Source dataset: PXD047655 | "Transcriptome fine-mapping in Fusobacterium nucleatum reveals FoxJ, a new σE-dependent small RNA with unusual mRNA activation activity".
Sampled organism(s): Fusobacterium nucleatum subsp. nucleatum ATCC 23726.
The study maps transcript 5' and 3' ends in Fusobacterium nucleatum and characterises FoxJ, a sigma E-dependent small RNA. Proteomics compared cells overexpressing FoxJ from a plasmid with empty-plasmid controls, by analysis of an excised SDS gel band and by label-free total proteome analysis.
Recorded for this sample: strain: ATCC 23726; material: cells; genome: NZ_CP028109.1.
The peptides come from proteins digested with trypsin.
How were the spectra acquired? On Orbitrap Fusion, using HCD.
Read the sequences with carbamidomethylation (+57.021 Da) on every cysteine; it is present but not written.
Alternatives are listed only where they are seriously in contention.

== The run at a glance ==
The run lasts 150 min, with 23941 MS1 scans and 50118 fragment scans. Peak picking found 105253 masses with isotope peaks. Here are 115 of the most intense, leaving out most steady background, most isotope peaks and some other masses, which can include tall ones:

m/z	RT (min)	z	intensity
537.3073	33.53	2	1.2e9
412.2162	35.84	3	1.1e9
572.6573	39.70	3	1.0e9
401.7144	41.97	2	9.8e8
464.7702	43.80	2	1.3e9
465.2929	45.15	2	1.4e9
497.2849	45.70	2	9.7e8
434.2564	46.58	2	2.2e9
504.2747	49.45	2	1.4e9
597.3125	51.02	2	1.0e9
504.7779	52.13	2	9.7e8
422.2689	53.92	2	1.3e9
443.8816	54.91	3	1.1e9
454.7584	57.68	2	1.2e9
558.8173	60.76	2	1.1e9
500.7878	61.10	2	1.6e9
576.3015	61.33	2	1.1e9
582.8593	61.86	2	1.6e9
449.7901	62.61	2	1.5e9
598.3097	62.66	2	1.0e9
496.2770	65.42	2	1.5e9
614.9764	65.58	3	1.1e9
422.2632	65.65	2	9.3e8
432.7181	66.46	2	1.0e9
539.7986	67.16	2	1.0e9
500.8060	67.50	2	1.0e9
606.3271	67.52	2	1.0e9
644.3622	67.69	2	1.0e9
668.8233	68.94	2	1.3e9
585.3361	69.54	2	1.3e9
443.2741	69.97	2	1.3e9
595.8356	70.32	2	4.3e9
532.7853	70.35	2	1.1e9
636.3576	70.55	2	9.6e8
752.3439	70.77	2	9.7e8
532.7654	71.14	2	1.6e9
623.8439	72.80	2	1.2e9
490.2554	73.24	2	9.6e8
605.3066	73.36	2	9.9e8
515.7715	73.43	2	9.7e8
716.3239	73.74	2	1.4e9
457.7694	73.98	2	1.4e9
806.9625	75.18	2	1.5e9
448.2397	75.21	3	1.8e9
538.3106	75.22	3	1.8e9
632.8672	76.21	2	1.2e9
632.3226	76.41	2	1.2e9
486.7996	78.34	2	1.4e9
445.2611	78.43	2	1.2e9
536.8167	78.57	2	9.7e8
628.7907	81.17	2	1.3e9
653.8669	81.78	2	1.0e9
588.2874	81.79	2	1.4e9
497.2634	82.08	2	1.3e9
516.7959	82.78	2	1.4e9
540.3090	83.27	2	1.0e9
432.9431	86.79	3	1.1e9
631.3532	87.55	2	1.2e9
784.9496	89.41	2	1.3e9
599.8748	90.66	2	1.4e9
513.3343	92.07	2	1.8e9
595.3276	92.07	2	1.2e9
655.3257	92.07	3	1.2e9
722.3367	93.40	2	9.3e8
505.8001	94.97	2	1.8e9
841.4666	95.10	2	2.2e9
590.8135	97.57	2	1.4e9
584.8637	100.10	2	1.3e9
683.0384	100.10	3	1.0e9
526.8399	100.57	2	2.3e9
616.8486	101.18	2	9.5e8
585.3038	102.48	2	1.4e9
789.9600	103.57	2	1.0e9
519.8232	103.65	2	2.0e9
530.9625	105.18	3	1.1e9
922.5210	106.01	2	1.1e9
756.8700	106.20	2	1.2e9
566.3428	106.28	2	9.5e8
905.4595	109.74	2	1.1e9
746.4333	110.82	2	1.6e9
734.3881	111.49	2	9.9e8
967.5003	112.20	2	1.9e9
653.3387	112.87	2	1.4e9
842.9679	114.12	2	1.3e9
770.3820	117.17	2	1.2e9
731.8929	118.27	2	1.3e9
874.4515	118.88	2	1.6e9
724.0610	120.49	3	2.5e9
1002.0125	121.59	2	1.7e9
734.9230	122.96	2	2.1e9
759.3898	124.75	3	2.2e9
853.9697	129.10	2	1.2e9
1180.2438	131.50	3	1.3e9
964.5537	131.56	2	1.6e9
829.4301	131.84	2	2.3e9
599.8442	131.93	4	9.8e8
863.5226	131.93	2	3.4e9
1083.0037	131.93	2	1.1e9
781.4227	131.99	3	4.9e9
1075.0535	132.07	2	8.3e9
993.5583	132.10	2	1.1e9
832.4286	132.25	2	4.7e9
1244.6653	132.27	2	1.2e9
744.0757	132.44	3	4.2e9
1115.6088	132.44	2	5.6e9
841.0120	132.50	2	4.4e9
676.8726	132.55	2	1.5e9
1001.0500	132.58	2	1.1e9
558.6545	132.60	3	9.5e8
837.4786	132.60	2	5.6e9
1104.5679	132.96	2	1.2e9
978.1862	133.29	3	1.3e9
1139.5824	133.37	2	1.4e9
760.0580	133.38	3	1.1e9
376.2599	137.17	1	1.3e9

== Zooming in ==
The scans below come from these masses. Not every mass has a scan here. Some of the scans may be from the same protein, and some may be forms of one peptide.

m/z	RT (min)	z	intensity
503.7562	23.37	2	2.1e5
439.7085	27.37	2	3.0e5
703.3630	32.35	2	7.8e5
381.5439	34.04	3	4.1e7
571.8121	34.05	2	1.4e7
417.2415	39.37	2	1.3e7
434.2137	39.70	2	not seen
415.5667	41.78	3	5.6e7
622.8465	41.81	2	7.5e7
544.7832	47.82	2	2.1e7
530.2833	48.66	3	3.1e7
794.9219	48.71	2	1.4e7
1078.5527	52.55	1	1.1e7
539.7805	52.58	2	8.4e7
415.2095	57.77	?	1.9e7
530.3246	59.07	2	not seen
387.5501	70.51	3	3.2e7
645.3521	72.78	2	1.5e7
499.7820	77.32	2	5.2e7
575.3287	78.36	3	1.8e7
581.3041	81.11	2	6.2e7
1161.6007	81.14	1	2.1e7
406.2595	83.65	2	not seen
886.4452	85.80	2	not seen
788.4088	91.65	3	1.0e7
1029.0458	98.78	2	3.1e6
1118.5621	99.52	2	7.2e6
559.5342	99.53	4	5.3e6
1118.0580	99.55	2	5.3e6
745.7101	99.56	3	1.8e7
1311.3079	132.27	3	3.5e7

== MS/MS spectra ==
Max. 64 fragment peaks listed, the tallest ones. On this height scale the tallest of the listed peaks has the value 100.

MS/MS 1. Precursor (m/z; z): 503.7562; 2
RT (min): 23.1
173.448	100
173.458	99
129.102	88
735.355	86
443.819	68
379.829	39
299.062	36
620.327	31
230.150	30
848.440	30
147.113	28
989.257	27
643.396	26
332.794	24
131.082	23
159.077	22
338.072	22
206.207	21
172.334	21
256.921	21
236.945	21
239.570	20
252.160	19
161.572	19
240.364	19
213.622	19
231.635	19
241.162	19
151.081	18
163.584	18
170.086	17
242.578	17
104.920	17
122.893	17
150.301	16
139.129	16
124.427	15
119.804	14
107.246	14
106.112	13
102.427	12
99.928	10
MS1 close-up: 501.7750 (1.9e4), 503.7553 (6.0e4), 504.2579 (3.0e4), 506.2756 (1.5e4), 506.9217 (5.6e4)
Best match: GTLDDETKK 80%
Fragment annotation:
129.102  y1-H2O
131.082  a2
147.113  y1
159.077  b2
620.327  y5
735.355  y6
848.440  y7

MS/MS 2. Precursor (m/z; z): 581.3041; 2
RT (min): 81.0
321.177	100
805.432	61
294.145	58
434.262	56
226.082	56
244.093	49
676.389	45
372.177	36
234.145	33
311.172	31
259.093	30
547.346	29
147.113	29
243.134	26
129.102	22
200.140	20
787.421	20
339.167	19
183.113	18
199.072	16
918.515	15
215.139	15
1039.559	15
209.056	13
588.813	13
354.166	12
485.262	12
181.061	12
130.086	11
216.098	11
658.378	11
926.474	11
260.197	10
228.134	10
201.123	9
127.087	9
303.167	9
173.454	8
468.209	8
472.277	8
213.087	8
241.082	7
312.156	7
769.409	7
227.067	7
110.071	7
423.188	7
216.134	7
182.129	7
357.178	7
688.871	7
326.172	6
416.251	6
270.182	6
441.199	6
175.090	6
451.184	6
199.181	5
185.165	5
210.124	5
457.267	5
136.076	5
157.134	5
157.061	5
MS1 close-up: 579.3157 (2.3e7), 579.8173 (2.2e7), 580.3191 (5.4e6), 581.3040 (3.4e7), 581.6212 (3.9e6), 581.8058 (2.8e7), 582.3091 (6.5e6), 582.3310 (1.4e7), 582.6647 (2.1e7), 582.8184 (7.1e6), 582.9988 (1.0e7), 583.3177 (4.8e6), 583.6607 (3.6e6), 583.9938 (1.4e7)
Best match: ENIEEIISSK 99%
Fragment annotation:
129.102  y1-H2O
130.086  y1-NH3
147.113  y1
183.113  internal IS-H2O
200.140  internal NI-CO
201.123  internal IS
215.139  internal IE-CO
216.098  a2
216.134  y2-H2O
226.082  b2-H2O
227.067  b2-NH3
228.134  internal NI
234.145  y2
241.082  internal EE-H2O
243.134  internal IE
244.093  b2
259.093  internal EE
303.167  y3-H2O
321.177  y3
339.167  b3-H2O
354.166  internal IEE-H2O
357.178  b3
372.177  internal IEE
416.251  y4-H2O
434.262  y4
468.209  b4-H2O
485.262  internal IEEI
547.346  y5
658.378  y6-H2O
676.389  y6
787.421  y7-H2O
805.432  y7
918.515  y8

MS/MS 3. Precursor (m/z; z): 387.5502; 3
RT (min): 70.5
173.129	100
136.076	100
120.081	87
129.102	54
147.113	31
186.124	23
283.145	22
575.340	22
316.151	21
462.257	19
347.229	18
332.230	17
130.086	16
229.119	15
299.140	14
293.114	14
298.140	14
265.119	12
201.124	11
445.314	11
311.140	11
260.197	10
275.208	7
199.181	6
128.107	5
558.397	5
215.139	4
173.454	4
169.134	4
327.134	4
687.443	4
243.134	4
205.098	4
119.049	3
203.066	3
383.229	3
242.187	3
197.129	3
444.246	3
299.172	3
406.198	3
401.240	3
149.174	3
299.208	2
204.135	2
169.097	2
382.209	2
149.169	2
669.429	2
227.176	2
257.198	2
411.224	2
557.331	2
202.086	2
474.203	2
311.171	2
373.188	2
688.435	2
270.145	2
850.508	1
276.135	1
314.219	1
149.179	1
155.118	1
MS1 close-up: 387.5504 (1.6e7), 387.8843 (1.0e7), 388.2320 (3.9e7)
Best match: FYYEIIGKK 99%
Fragment annotation:
120.081  F immonium
129.102  y1-H2O
130.086  y1-NH3
136.076  Y immonium
147.113  y1
186.124  internal GK
199.181  internal II-CO
215.139  internal EI-CO
227.176  internal II
243.134  internal EI
257.198  y2-H2O
265.119  internal YE-CO
275.208  y2
283.145  a2
293.114  internal YE
299.140  internal YY-CO
299.208  internal IGK
311.140  b2
314.219  y3-H2O
327.134  internal YY
332.230  y3
406.198  internal YEI
445.314  y4
474.203  b3
558.397  y5
669.429  y6-H2O
687.443  y6
850.508  y7

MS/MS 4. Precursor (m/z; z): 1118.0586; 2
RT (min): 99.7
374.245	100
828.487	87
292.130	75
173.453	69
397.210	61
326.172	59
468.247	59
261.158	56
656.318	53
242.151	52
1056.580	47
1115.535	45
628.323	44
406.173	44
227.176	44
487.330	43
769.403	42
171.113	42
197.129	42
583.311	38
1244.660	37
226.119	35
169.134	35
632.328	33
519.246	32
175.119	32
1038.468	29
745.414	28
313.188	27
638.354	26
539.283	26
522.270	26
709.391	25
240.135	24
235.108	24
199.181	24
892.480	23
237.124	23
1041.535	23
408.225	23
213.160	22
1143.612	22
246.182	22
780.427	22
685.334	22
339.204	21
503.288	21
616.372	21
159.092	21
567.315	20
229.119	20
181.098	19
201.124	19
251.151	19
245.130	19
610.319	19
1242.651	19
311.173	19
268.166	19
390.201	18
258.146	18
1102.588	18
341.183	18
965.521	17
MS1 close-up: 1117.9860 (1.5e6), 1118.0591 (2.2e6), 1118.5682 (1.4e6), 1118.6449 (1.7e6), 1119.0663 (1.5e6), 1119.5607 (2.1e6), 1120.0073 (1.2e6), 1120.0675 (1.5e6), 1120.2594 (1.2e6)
Best match: YQNLHILTHPFWYNFNK 99%
Fragment annotation:
159.092  W immonium
261.158  y2
292.130  b2
406.173  b3
408.225  y3
522.270  y4
628.323  a5
656.318  b5
685.334  y5
769.403  b6
965.521  b8-H2O
1102.588  b9-H2O
1115.535  y8

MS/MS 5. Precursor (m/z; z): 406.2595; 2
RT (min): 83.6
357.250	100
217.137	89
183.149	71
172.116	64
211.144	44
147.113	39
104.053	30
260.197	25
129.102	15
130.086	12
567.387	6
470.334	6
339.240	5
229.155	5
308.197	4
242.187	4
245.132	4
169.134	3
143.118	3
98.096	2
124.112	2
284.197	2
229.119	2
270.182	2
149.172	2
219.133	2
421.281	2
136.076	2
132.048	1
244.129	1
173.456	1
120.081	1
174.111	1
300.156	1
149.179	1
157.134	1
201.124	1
Best match: MLPIPLK 99%
Fragment annotation:
104.053  M immonium
129.102  y1-H2O
130.086  y1-NH3
147.113  y1
183.149  internal LP-CO
211.144  internal LP
217.137  a2
242.187  y2-H2O
245.132  b2
260.197  y2
284.197  y5²⁺
308.197  internal PIP
339.240  y3-H2O
357.250  y3
421.281  internal LPIP
470.334  y4
567.387  y5

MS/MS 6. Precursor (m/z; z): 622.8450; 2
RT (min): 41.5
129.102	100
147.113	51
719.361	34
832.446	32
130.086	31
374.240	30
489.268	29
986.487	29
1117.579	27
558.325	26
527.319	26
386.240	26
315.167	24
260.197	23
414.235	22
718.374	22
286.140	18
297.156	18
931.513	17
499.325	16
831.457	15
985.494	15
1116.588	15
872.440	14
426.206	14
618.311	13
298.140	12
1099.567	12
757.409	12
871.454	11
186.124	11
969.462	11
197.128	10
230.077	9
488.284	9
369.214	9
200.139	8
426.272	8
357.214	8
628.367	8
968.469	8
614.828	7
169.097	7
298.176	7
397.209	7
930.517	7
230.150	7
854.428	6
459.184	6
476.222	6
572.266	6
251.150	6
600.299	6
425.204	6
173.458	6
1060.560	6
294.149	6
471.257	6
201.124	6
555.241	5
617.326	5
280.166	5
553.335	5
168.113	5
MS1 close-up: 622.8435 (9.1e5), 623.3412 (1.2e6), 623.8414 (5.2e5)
Best match: KGEVITENNIK 99%
Fragment annotation:
129.102  y1-H2O
130.086  y1-NH3
147.113  y1
168.113  b2-H2O
169.097  b2-NH3
186.124  b2
260.197  y2
286.140  internal GEV
297.156  b3-H2O
298.140  b3-NH3
315.167  b3
357.214  y3-NH3
374.240  y3
386.240  a4
397.209  b4-NH3
414.235  b4
459.184  internal TENN
471.257  y4-NH3
488.284  y4
499.325  a5
527.319  b5
600.299  y5-NH3
617.326  y5
628.367  b6
718.374  y6
757.409  b7
831.457  y7
854.428  b8-NH3
871.454  b8
968.469  b9-NH3
985.494  b9
1099.567  y10-NH3
1116.588  y10

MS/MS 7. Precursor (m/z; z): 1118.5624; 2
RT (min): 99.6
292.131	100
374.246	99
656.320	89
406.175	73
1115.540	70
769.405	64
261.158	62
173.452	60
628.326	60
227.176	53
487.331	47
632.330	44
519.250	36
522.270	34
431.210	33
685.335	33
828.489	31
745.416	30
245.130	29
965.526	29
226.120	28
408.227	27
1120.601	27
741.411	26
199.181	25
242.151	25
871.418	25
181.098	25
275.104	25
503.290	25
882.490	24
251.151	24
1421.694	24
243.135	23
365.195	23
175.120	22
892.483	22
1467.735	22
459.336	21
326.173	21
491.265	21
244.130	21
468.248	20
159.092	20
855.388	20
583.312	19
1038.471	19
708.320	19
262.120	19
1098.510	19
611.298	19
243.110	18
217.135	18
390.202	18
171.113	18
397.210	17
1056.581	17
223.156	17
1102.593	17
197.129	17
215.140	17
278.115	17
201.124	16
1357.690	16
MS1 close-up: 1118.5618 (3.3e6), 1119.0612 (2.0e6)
Best match: YQNLHILTHPFWYNFNK at M+1 99%
Fragment annotation:
159.092  W immonium
244.130  y2-NH3
261.158  y2
275.104  b2-NH3
292.131  b2
365.195  internal NLH
406.175  b3
408.227  y3
431.210  internal PFW
522.270  y4
628.326  a5
656.320  b5
685.335  y5
708.320  internal PFWYN
741.411  a6
769.405  b6
855.388  internal PFWYNF
871.418  y6
882.490  b7
965.526  b8-H2O
1098.510  y8-NH3
1102.593  b9-H2O
1115.540  y8
1120.601  b9

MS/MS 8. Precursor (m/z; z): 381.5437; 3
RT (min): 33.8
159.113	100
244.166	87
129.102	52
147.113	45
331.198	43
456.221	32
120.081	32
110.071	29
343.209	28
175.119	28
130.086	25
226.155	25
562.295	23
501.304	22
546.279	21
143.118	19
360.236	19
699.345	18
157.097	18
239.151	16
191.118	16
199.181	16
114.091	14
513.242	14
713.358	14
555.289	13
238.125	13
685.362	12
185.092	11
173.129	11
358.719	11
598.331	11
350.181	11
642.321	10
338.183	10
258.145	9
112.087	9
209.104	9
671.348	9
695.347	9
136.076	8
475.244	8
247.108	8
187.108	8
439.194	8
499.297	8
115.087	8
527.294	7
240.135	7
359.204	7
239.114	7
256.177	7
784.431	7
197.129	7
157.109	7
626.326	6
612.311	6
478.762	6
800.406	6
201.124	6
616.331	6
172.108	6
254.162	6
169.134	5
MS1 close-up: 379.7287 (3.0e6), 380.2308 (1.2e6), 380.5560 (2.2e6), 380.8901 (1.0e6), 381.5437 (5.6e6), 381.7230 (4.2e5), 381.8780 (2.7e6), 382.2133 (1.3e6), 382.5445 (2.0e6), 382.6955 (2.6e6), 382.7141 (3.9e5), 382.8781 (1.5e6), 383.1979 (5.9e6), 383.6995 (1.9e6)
Best match: SVRPSN[Deamidated]GISPK 99%
Fragment annotation:
112.087  R-NH3 immonium
129.102  y1-H2O
130.086  y1-NH3
147.113  y1
157.097  y3-H2O²⁺
159.113  a2
172.108  b3²⁺
173.129  internal IS-CO
185.092  internal PS
187.108  b2
201.124  internal IS
226.155  y2-H2O
240.135  internal GIS-H2O
244.166  y2
254.162  internal RP
256.177  internal VR
258.145  internal GIS
331.198  y3
343.209  b3
456.221  internal RPSN[Deamidated]
478.762  y9²⁺
499.297  a5
501.304  y5
527.294  b5
616.331  y6
642.321  b6
671.348  a7
699.345  b7

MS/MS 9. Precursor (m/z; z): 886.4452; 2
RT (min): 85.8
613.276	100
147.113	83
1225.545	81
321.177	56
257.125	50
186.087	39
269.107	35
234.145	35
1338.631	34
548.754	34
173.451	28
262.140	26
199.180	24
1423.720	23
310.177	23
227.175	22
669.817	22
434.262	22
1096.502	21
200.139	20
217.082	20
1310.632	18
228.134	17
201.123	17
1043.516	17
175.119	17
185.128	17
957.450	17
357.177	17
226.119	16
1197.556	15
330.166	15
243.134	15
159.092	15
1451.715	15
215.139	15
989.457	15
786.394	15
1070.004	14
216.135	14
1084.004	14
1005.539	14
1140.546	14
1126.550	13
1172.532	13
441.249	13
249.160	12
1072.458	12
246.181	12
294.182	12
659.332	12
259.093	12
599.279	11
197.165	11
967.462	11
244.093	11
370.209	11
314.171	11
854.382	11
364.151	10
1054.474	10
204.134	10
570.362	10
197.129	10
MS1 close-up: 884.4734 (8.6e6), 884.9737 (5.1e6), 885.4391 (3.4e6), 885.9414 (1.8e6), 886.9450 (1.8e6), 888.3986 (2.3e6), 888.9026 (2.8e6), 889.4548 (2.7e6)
Compared with scan 2, the neutral mass is about 610.28 Da heavier. The peaks in common include scan 2's y1, y2, y3 and y4. Moved by the same mass: scan 2's b2 to 854.382 (b6 here), b3 to 967.462 (b7 here).
Best match: MHWRENIEEIISSK 99%
Fragment annotation:
147.113  y1
159.092  W immonium
199.180  internal II-CO
200.139  internal NI-CO
201.123  internal IS
215.139  internal IE-CO
216.135  y2-H2O
227.175  internal II
228.134  internal NI
234.145  y2
243.134  internal IE
244.093  internal EN
259.093  internal EE
269.107  b2
321.177  y3
357.177  internal ENI
434.262  y4
548.754  b8²⁺
613.276  b9²⁺
669.817  b10²⁺
854.382  b6
967.462  b7
1096.502  b8
1197.556  a9
1225.545  b9
1310.632  a10
1338.631  b10
1423.720  a11
1451.715  b11

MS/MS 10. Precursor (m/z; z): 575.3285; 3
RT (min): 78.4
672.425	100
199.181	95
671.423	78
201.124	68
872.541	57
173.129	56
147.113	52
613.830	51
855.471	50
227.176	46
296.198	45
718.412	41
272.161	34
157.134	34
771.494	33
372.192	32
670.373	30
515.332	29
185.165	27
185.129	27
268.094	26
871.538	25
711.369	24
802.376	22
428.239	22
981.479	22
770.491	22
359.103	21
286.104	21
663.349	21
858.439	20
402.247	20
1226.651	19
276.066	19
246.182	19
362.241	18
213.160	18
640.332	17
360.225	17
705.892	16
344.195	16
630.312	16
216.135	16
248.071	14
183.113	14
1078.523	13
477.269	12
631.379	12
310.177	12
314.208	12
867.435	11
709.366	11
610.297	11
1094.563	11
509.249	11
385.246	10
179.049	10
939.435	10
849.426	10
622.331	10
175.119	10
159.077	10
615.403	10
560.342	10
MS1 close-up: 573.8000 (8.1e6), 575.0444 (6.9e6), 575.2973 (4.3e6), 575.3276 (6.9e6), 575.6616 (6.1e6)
Best match: LSLALGGSGIHSATVNVK 99%
Fragment annotation:
147.113  y1
173.129  a2
183.113  b2-H2O
201.124  b2
246.182  y2
272.161  y5-NH3²⁺
296.198  b3-H2O
314.208  b3
360.225  y3
385.246  b4
428.239  y8²⁺
560.342  y5
613.830  y13²⁺
631.379  y6
670.373  y14²⁺
705.892  y15²⁺
718.412  y7
855.471  y8
1226.651  y13
Looks chimeric with: IIGDKTDLYAQGYFAYDSKK, charge 4, m/z 574.79; its peaks: b2 227.176, y3 362.241, y4 477.269, y5 640.332, y6 711.369, y7 858.439, y9 1078.523

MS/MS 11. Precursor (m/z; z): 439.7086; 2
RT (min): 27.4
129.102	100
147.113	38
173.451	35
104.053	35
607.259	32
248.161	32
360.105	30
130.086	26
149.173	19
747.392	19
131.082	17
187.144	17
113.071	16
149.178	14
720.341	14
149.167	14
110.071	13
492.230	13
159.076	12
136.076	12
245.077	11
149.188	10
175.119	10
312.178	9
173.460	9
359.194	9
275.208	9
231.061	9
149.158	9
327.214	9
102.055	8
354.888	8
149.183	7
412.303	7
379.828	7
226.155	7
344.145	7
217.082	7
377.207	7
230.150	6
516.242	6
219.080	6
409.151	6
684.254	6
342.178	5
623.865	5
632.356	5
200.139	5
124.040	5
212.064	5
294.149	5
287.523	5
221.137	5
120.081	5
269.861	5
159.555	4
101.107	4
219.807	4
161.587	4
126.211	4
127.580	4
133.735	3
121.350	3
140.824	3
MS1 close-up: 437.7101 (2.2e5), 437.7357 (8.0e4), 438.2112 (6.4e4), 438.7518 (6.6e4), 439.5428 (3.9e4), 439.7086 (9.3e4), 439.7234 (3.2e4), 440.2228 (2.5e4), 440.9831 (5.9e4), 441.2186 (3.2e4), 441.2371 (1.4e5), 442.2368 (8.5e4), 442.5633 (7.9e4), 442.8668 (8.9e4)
Best match: GTLDDETK 99%
Fragment annotation:
101.107  K immonium
102.055  E immonium
129.102  y1-H2O
130.086  y1-NH3
131.082  a2
147.113  y1
159.076  b2
230.150  y2-H2O
248.161  y2
344.145  internal LDD
359.194  y3-H2O
360.105  internal DDE
377.207  y3
492.230  y4
607.259  y5
720.341  y6

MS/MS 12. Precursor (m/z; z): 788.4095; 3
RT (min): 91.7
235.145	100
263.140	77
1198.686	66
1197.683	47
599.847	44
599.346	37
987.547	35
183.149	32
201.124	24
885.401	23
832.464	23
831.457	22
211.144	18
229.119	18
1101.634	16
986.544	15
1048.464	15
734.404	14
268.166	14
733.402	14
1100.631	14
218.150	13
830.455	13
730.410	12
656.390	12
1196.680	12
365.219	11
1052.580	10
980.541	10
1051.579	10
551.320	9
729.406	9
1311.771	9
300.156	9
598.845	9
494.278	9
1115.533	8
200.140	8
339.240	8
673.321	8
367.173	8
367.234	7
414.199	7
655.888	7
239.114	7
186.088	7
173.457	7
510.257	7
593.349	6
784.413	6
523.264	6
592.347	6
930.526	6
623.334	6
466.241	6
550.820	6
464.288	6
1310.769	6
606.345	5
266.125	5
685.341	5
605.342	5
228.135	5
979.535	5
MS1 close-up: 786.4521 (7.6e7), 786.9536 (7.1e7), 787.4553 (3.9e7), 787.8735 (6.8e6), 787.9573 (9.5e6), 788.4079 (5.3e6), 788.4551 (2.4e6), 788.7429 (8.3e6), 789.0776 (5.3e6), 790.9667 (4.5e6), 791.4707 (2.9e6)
Compared with scan 4, the neutral mass is about 128.10 Da heavier. Recurring here: that scan's y5 and y8. Moved by the same mass: that scan's b5 to 784.413 (b6 here).
Best match: KYQNLHILTHPFWYNFNK 60%
Fragment annotation:
685.341  y5
784.413  b6
1115.533  y8

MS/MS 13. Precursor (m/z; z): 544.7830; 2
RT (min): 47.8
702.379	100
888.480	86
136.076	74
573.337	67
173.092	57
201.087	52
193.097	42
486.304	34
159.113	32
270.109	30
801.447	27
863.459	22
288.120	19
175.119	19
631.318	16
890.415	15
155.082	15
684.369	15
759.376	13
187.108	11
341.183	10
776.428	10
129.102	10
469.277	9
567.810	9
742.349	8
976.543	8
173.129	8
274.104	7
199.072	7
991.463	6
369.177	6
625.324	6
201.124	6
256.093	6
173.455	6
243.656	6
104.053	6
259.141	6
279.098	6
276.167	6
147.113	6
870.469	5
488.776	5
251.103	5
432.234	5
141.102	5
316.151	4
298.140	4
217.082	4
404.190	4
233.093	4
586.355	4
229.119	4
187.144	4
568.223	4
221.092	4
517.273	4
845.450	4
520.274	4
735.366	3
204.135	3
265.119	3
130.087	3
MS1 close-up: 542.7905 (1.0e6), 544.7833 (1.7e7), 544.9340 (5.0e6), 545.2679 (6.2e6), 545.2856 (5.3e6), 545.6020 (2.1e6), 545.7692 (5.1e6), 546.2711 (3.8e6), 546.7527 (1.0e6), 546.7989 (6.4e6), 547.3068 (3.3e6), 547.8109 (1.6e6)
Best match: AESVESPITR 99%
Fragment annotation:
159.113  internal SV-CO
173.092  a2
175.119  y1
187.108  internal SV
199.072  internal ES-H2O
201.087  b2
201.124  internal VE-CO
217.082  internal ES
229.119  internal VE
259.141  y2-NH3
270.109  b3-H2O
276.167  y2
288.120  b3
298.140  internal ESV-H2O
316.151  internal ESV
369.177  b4-H2O
469.277  y4-NH3
486.304  y4
573.337  y5
684.369  y6-H2O
702.379  y6
801.447  y7
870.469  y8-H2O
888.480  y8

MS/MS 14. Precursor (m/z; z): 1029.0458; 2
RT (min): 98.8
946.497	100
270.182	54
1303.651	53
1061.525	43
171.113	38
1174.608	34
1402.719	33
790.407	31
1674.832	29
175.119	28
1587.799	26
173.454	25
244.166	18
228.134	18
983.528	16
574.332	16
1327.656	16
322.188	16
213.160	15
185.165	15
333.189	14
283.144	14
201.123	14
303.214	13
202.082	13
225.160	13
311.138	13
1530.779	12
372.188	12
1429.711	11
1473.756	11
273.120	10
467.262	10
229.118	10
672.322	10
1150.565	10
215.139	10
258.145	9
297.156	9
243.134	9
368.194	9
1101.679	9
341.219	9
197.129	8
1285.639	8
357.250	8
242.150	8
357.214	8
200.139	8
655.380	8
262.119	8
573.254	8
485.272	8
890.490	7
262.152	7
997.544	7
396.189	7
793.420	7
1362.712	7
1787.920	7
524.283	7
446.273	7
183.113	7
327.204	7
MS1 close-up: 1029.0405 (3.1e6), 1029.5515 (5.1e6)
Best match: GIVLSGGAVEIDGVSEQIASR 99%
Fragment annotation:
171.113  b2
175.119  y1
183.113  internal LS-H2O
185.165  internal IV-CO
201.123  internal LS
202.082  internal SGG
213.160  internal IV
215.139  internal EI-CO
228.134  internal GAV
229.118  internal VE
242.150  internal QI
243.134  internal EI
258.145  internal LSG
262.152  y2
270.182  b3
273.120  internal SGGA
333.189  y3
357.214  internal VLSG
446.273  y4
574.332  y5
655.380  b8
790.407  y7
946.497  y9
1061.525  y10
1174.608  y11
1285.639  y12-H2O
1303.651  y12
1402.719  y13
1473.756  y14
1530.779  y15
1587.799  y16
1674.832  y17
1787.920  y18

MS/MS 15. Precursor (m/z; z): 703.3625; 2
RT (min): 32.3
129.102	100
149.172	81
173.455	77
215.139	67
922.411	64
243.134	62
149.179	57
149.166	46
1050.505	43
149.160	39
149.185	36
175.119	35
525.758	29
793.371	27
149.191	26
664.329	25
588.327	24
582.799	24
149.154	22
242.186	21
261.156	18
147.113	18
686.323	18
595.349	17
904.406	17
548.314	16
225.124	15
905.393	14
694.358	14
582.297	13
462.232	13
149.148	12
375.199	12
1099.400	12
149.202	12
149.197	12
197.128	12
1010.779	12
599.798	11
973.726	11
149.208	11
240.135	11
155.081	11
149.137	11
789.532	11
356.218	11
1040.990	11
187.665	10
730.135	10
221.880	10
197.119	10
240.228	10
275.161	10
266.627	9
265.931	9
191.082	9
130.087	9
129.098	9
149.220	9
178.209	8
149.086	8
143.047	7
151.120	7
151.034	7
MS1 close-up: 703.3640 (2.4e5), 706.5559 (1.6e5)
Best match: EIIKEETTSNNK 99%
Fragment annotation:
129.102  y1-H2O
130.087  y1-NH3
147.113  y1
215.139  a2
225.124  b2-H2O
243.134  b2
261.156  y2
356.218  b3
375.199  y3
462.232  y4
525.758  y9²⁺
582.297  y10²⁺
595.349  b5-H2O
664.329  y6
694.358  p-H2O²⁺
793.371  y7
904.406  y8-H2O
905.393  y8-NH3
922.411  y8
1050.505  y9

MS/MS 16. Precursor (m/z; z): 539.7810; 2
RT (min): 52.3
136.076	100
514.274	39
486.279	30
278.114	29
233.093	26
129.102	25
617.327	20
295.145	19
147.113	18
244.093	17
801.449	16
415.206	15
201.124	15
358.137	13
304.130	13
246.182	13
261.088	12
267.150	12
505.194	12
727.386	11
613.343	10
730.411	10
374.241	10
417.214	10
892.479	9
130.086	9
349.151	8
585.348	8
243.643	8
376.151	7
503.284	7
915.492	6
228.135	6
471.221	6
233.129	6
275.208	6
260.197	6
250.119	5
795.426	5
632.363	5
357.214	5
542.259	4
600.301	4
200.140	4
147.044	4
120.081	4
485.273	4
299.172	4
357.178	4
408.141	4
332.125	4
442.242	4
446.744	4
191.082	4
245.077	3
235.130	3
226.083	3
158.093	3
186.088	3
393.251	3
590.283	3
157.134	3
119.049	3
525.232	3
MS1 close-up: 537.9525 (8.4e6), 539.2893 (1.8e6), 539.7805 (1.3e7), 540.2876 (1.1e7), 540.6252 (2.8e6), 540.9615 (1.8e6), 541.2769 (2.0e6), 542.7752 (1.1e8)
Best match: YNALNENIK 99%
Fragment annotation:
129.102  y1-H2O
130.086  y1-NH3
136.076  Y immonium
147.113  y1
250.119  a2
260.197  y2
261.088  b2-NH3
278.114  b2
299.172  internal NAL
332.125  b3-NH3
349.151  b3
357.178  internal LNE
357.214  y3-NH3
358.137  internal NEN
374.241  y3
471.221  internal LNEN
485.273  y4-H2O
503.284  y4
600.301  y5-NH3
617.327  y5
730.411  y6
801.449  y7
915.492  y8
Looks chimeric with: SRGNVVNPYDEIKK, charge 3, m/z 540.29; its peaks: y2 275.208, b4 415.206, b5 514.274, b6 613.343, y5 632.363, b7 727.386, y6 795.426, y7 892.479

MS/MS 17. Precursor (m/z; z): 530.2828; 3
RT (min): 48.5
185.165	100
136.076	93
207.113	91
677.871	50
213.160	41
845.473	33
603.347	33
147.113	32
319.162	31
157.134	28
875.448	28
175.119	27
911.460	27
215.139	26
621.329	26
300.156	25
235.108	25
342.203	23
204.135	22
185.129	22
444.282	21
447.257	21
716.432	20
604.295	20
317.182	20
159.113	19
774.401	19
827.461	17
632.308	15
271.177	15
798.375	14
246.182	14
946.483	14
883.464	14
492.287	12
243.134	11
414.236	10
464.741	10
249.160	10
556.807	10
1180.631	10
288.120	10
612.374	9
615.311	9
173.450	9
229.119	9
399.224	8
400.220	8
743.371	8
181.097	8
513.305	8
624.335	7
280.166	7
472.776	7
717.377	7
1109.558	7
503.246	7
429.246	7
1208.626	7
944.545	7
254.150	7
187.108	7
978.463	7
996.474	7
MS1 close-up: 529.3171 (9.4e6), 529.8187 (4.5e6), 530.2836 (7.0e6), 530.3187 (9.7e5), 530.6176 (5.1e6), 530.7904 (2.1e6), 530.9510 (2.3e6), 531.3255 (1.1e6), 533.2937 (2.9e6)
Best match: AYLEESRQPAPTVK 99%
Fragment annotation:
136.076  Y immonium
147.113  y1
207.113  a2
235.108  b2
246.182  y2
249.160  y5-H2O²⁺
444.282  y4
492.287  y9²⁺
556.807  y10²⁺
612.374  y6
621.329  y11²⁺
677.871  y12²⁺

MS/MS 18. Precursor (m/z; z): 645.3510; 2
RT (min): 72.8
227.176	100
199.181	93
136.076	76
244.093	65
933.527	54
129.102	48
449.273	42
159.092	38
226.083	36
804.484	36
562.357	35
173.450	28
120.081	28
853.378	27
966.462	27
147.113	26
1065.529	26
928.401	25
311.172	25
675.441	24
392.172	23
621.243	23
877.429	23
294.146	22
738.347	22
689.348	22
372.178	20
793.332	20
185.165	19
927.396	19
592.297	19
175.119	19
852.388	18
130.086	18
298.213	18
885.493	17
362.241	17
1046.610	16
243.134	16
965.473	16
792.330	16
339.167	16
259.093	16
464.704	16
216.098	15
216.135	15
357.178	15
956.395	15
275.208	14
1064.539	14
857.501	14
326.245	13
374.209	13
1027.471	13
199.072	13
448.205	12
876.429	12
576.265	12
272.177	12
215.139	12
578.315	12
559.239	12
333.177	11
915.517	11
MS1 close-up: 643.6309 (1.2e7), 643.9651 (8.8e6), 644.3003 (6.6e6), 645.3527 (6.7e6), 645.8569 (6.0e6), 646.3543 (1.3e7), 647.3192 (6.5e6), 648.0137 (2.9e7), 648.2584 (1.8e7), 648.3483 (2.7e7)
Compared with scan 2, the neutral mass is about 128.09 Da heavier. Recurring here: scan 2's b2, b3 and y1. Moved by the same mass: scan 2's y2 to 362.241 (y3 here), y3 to 449.273 (y4 here), y4 to 562.357 (y5 here), y5 to 675.441 (y6 here), y6 to 804.484 (y7 here).
Best match: ENIEEIISSKK 99%
Fragment annotation:
129.102  y1-H2O
130.086  y1-NH3
147.113  y1
216.098  a2
226.083  b2-H2O
244.093  b2
275.208  y2
339.167  b3-H2O
357.178  b3
362.241  y3
372.178  internal IEE
449.273  y4
562.357  y5
675.441  y6
804.484  y7
915.517  y8-H2O
933.527  y8
1046.610  y9

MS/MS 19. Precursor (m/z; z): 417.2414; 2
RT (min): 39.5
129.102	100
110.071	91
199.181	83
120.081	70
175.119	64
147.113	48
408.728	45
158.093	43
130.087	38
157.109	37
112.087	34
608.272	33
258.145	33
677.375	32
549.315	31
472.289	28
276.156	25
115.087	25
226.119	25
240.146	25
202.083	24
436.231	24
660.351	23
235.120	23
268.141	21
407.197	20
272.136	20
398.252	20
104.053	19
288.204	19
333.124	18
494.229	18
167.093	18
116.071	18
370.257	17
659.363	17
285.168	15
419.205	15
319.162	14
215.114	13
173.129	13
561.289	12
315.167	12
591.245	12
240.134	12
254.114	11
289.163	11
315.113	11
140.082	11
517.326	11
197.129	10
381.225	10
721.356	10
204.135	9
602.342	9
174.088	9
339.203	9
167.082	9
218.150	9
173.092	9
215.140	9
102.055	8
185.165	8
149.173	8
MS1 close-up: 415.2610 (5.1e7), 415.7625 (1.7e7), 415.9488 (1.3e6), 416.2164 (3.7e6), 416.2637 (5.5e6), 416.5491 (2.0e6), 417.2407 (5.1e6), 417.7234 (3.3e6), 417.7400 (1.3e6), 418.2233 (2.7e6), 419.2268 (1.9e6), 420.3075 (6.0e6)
Best match: RQIFGGR 99%
Fragment annotation:
112.087  R-NH3 immonium
120.081  F immonium
157.109  y1-H2O
158.093  y1-NH3
175.119  y1
215.114  y2-NH3
268.141  b2-NH3
272.136  y3-NH3
285.168  b2
289.163  y3
370.257  a3
381.225  b3-NH3
398.252  b3
408.728  p-NH3²⁺
419.205  y4-NH3
436.231  y4
549.315  y5
602.342  b5
659.363  b6
660.351  y6-NH3
677.375  y6

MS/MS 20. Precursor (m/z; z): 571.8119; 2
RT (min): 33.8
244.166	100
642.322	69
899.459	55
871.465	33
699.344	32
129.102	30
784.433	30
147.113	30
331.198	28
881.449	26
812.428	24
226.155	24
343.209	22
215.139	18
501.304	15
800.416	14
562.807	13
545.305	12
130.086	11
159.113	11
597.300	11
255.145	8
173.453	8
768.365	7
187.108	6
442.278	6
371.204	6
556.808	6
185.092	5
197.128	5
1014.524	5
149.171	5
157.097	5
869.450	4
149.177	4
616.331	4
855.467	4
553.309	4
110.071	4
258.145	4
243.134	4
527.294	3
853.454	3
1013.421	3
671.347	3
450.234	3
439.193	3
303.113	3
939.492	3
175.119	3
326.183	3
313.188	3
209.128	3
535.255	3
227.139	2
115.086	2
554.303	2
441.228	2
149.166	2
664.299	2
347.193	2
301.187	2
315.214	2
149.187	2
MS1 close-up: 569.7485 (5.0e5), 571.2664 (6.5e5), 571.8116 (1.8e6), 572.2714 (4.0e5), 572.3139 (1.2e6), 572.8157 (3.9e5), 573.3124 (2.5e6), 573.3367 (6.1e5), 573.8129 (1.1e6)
Same neutral mass as scan 8, in a different charge state and at about the same time. The peaks in common include that scan's b5, b6, b7, y1, y2, y3, y5 and y6.
Best match: SVRPSN[Deamidated]GISPK 99%
Fragment annotation:
129.102  y1-H2O
130.086  y1-NH3
147.113  y1
157.097  internal PS-CO
159.113  a2
185.092  internal PS
187.108  b2
226.155  y2-H2O
227.139  y2-NH3
244.166  y2
255.145  b5-H2O²⁺
258.145  internal GIS
313.188  y3-H2O
315.214  a3
326.183  b3-NH3
331.198  y3
343.209  b3
441.228  b9-H2O²⁺
450.234  b9²⁺
501.304  y5
527.294  b5
562.807  p-H2O²⁺
616.331  y6
642.322  b6
671.347  a7
699.344  b7
784.433  a8
800.416  y8
812.428  b8
871.465  a9
881.449  b9-H2O
899.459  b9
939.492  y9-NH3

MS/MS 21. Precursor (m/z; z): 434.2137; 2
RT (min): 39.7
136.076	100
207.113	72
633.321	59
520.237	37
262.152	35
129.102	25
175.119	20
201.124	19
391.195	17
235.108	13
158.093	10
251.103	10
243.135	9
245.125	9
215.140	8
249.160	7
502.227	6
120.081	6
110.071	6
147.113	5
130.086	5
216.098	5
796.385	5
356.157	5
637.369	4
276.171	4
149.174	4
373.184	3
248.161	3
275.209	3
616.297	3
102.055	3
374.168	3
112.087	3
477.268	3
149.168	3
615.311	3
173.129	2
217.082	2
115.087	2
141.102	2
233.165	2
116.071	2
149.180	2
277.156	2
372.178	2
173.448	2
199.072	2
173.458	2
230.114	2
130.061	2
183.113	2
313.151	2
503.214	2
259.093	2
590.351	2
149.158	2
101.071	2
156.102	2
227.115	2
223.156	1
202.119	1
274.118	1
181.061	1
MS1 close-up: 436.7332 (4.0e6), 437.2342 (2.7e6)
Best match: AYLEESR 99%
Fragment annotation:
102.055  E immonium
112.087  R-NH3 immonium
136.076  Y immonium
158.093  y1-NH3
175.119  y1
199.072  internal ES-H2O
207.113  a2
215.140  internal LE-CO
217.082  internal ES
235.108  b2
243.135  internal LE
245.125  y2-NH3
249.160  internal YL-CO
259.093  internal EE
262.152  y2
277.156  internal YL
372.178  internal LEE
373.184  y3-H2O
374.168  y3-NH3
391.195  y3
502.227  y4-H2O
503.214  y4-NH3
520.237  y4
615.311  y5-H2O
616.297  y5-NH3
633.321  y5
796.385  y6

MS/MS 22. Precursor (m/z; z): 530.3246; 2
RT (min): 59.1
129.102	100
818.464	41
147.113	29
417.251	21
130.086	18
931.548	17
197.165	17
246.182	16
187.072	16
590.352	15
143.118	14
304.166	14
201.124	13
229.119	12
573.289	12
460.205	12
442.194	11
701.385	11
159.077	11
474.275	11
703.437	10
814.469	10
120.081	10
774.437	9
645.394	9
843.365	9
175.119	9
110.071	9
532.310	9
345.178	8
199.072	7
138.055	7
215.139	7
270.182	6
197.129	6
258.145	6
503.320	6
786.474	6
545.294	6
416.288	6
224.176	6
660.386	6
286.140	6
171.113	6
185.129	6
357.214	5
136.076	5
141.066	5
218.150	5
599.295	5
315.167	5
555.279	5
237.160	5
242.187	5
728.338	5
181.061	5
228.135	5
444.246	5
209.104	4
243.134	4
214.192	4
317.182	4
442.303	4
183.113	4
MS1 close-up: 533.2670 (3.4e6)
Best match: KIDISSGIVK 99%
Fragment annotation:
129.102  y1-H2O
130.086  y1-NH3
147.113  y1
214.192  a2
224.176  b2-H2O
242.187  b2
246.182  y2
258.145  internal SGI
270.182  internal GIV
345.178  internal ISSG
357.214  b3
416.288  y4
503.320  y5
590.352  y6
701.385  b7
703.437  y7
786.474  a8
814.469  b8
818.464  y8
931.548  y9

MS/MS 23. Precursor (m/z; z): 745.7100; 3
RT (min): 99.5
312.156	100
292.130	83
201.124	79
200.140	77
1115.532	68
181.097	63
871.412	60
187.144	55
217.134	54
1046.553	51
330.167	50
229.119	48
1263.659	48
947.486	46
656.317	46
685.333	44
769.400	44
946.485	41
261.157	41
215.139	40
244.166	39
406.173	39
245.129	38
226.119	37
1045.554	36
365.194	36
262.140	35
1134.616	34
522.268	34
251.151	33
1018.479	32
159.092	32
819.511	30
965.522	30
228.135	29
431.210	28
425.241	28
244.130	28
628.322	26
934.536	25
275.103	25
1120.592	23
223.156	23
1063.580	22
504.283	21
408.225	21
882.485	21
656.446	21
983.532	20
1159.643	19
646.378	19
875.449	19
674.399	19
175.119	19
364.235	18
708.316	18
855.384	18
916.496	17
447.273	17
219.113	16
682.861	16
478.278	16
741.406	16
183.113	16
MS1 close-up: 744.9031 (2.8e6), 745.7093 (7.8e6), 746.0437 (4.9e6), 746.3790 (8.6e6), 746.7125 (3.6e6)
Same neutral mass as scan 4, at another charge and at about the same time. The peaks in common include scan 4's b3, b5, b6, y2, y3, y4, y5 and y8.
Best match: YQNLHILTHPFWYNFNK 99%
Fragment annotation:
159.092  W immonium
244.130  y2-NH3
261.157  y2
275.103  b2-NH3
292.130  b2
364.235  internal LHI
365.194  internal NLH
406.173  b3
408.225  y3
431.210  internal PFW
478.278  internal NLHI
522.268  y4
628.322  a5
656.317  b5
682.861  b11²⁺
685.333  y5
708.316  internal PFWYN
741.406  a6
769.400  b6
855.384  internal PFWYNF
871.412  y6
882.485  b7
965.522  b8-H2O
983.532  b8
1018.479  y7
1115.532  y8
1120.592  b9
Looks chimeric with: DLTIVANDTGLIDK, charge 2, m/z 744.40; its peaks: b2 229.119, y2 262.140, b3 330.167, y6 646.378, y8 875.449, y9 946.485, y10 1045.554

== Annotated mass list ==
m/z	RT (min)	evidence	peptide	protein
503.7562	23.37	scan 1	GTLDDETKK (uncertain)	ftsA, if the peptide is right
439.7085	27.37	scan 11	GTLDDETK	ftsA
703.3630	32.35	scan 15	EIIKEETTSNNK	ftsA
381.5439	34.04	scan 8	SVRPSN[Deamidated]GISPK	pseI
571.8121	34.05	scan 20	SVRPSN[Deamidated]GISPK	pseI
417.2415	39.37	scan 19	RQIFGGR	ftsA
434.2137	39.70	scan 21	AYLEESR	ftsA
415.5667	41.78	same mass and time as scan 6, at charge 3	KGEVITENNIK	pseI
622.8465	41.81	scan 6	KGEVITENNIK	pseI
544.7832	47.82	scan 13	AESVESPITR	ftsA
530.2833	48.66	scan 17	AYLEESRQPAPTVK	ftsA
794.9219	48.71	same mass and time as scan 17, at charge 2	AYLEESRQPAPTVK	ftsA
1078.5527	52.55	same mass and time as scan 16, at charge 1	YNALNENIK	Polysaccharide deacetylase (D5RFH0)
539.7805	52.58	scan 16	YNALNENIK	Polysaccharide deacetylase (D5RFH0)
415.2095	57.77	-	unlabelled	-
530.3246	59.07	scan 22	KIDISSGIVK	ftsA
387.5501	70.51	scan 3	FYYEIIGKK	pseI
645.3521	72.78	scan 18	ENIEEIISSKK	Polysaccharide deacetylase (D5RFH0)
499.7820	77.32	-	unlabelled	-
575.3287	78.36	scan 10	LSLALGGSGIHSATVNVK	ftsA
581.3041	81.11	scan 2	ENIEEIISSK	Polysaccharide deacetylase (D5RFH0)
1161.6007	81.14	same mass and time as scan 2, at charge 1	ENIEEIISSK	Polysaccharide deacetylase (D5RFH0)
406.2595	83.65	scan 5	MLPIPLK	ftsA
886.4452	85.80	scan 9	MHWRENIEEIISSK	Polysaccharide deacetylase (D5RFH0)
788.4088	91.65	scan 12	KYQNLHILTHPFWYNFNK (uncertain)	Polysaccharide deacetylase (D5RFH0), if the peptide is right
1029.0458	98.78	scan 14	GIVLSGGAVEIDGVSEQIASR	ftsA
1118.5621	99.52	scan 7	YQNLHILTHPFWYNFNK at M+1	Polysaccharide deacetylase (D5RFH0)
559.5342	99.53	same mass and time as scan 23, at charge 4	YQNLHILTHPFWYNFNK	Polysaccharide deacetylase (D5RFH0)
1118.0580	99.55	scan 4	YQNLHILTHPFWYNFNK	Polysaccharide deacetylase (D5RFH0)
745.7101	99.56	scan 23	YQNLHILTHPFWYNFNK	Polysaccharide deacetylase (D5RFH0)
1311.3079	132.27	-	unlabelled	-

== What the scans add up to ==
- Scans 2, 4, 7, 9, 16, 18 and 23: 5 peptides of Polysaccharide deacetylase (HMPREF0397_1955, D5RFH0). These scans cover residues 161-192 and 211-219 of its 234 residues. Scan 12 may belong here too.
- Scans 3, 6, 8 and 20: 3 peptides of Pseudaminic acid synthase (pseI, D5RFF8). These scans cover residues 456-486 of its 508 residues.
- Scans 5, 10, 11, 13, 14, 15, 17, 19, 21 and 22: 10 peptides of Cell division protein FtsA (ftsA, D5RBA7). These scans cover residues 67-94, 116-122, 137-146, 197-204, 317-337, 345-351, 377-390 and 394-405 of its 447 residues. Scan 1 may belong here too.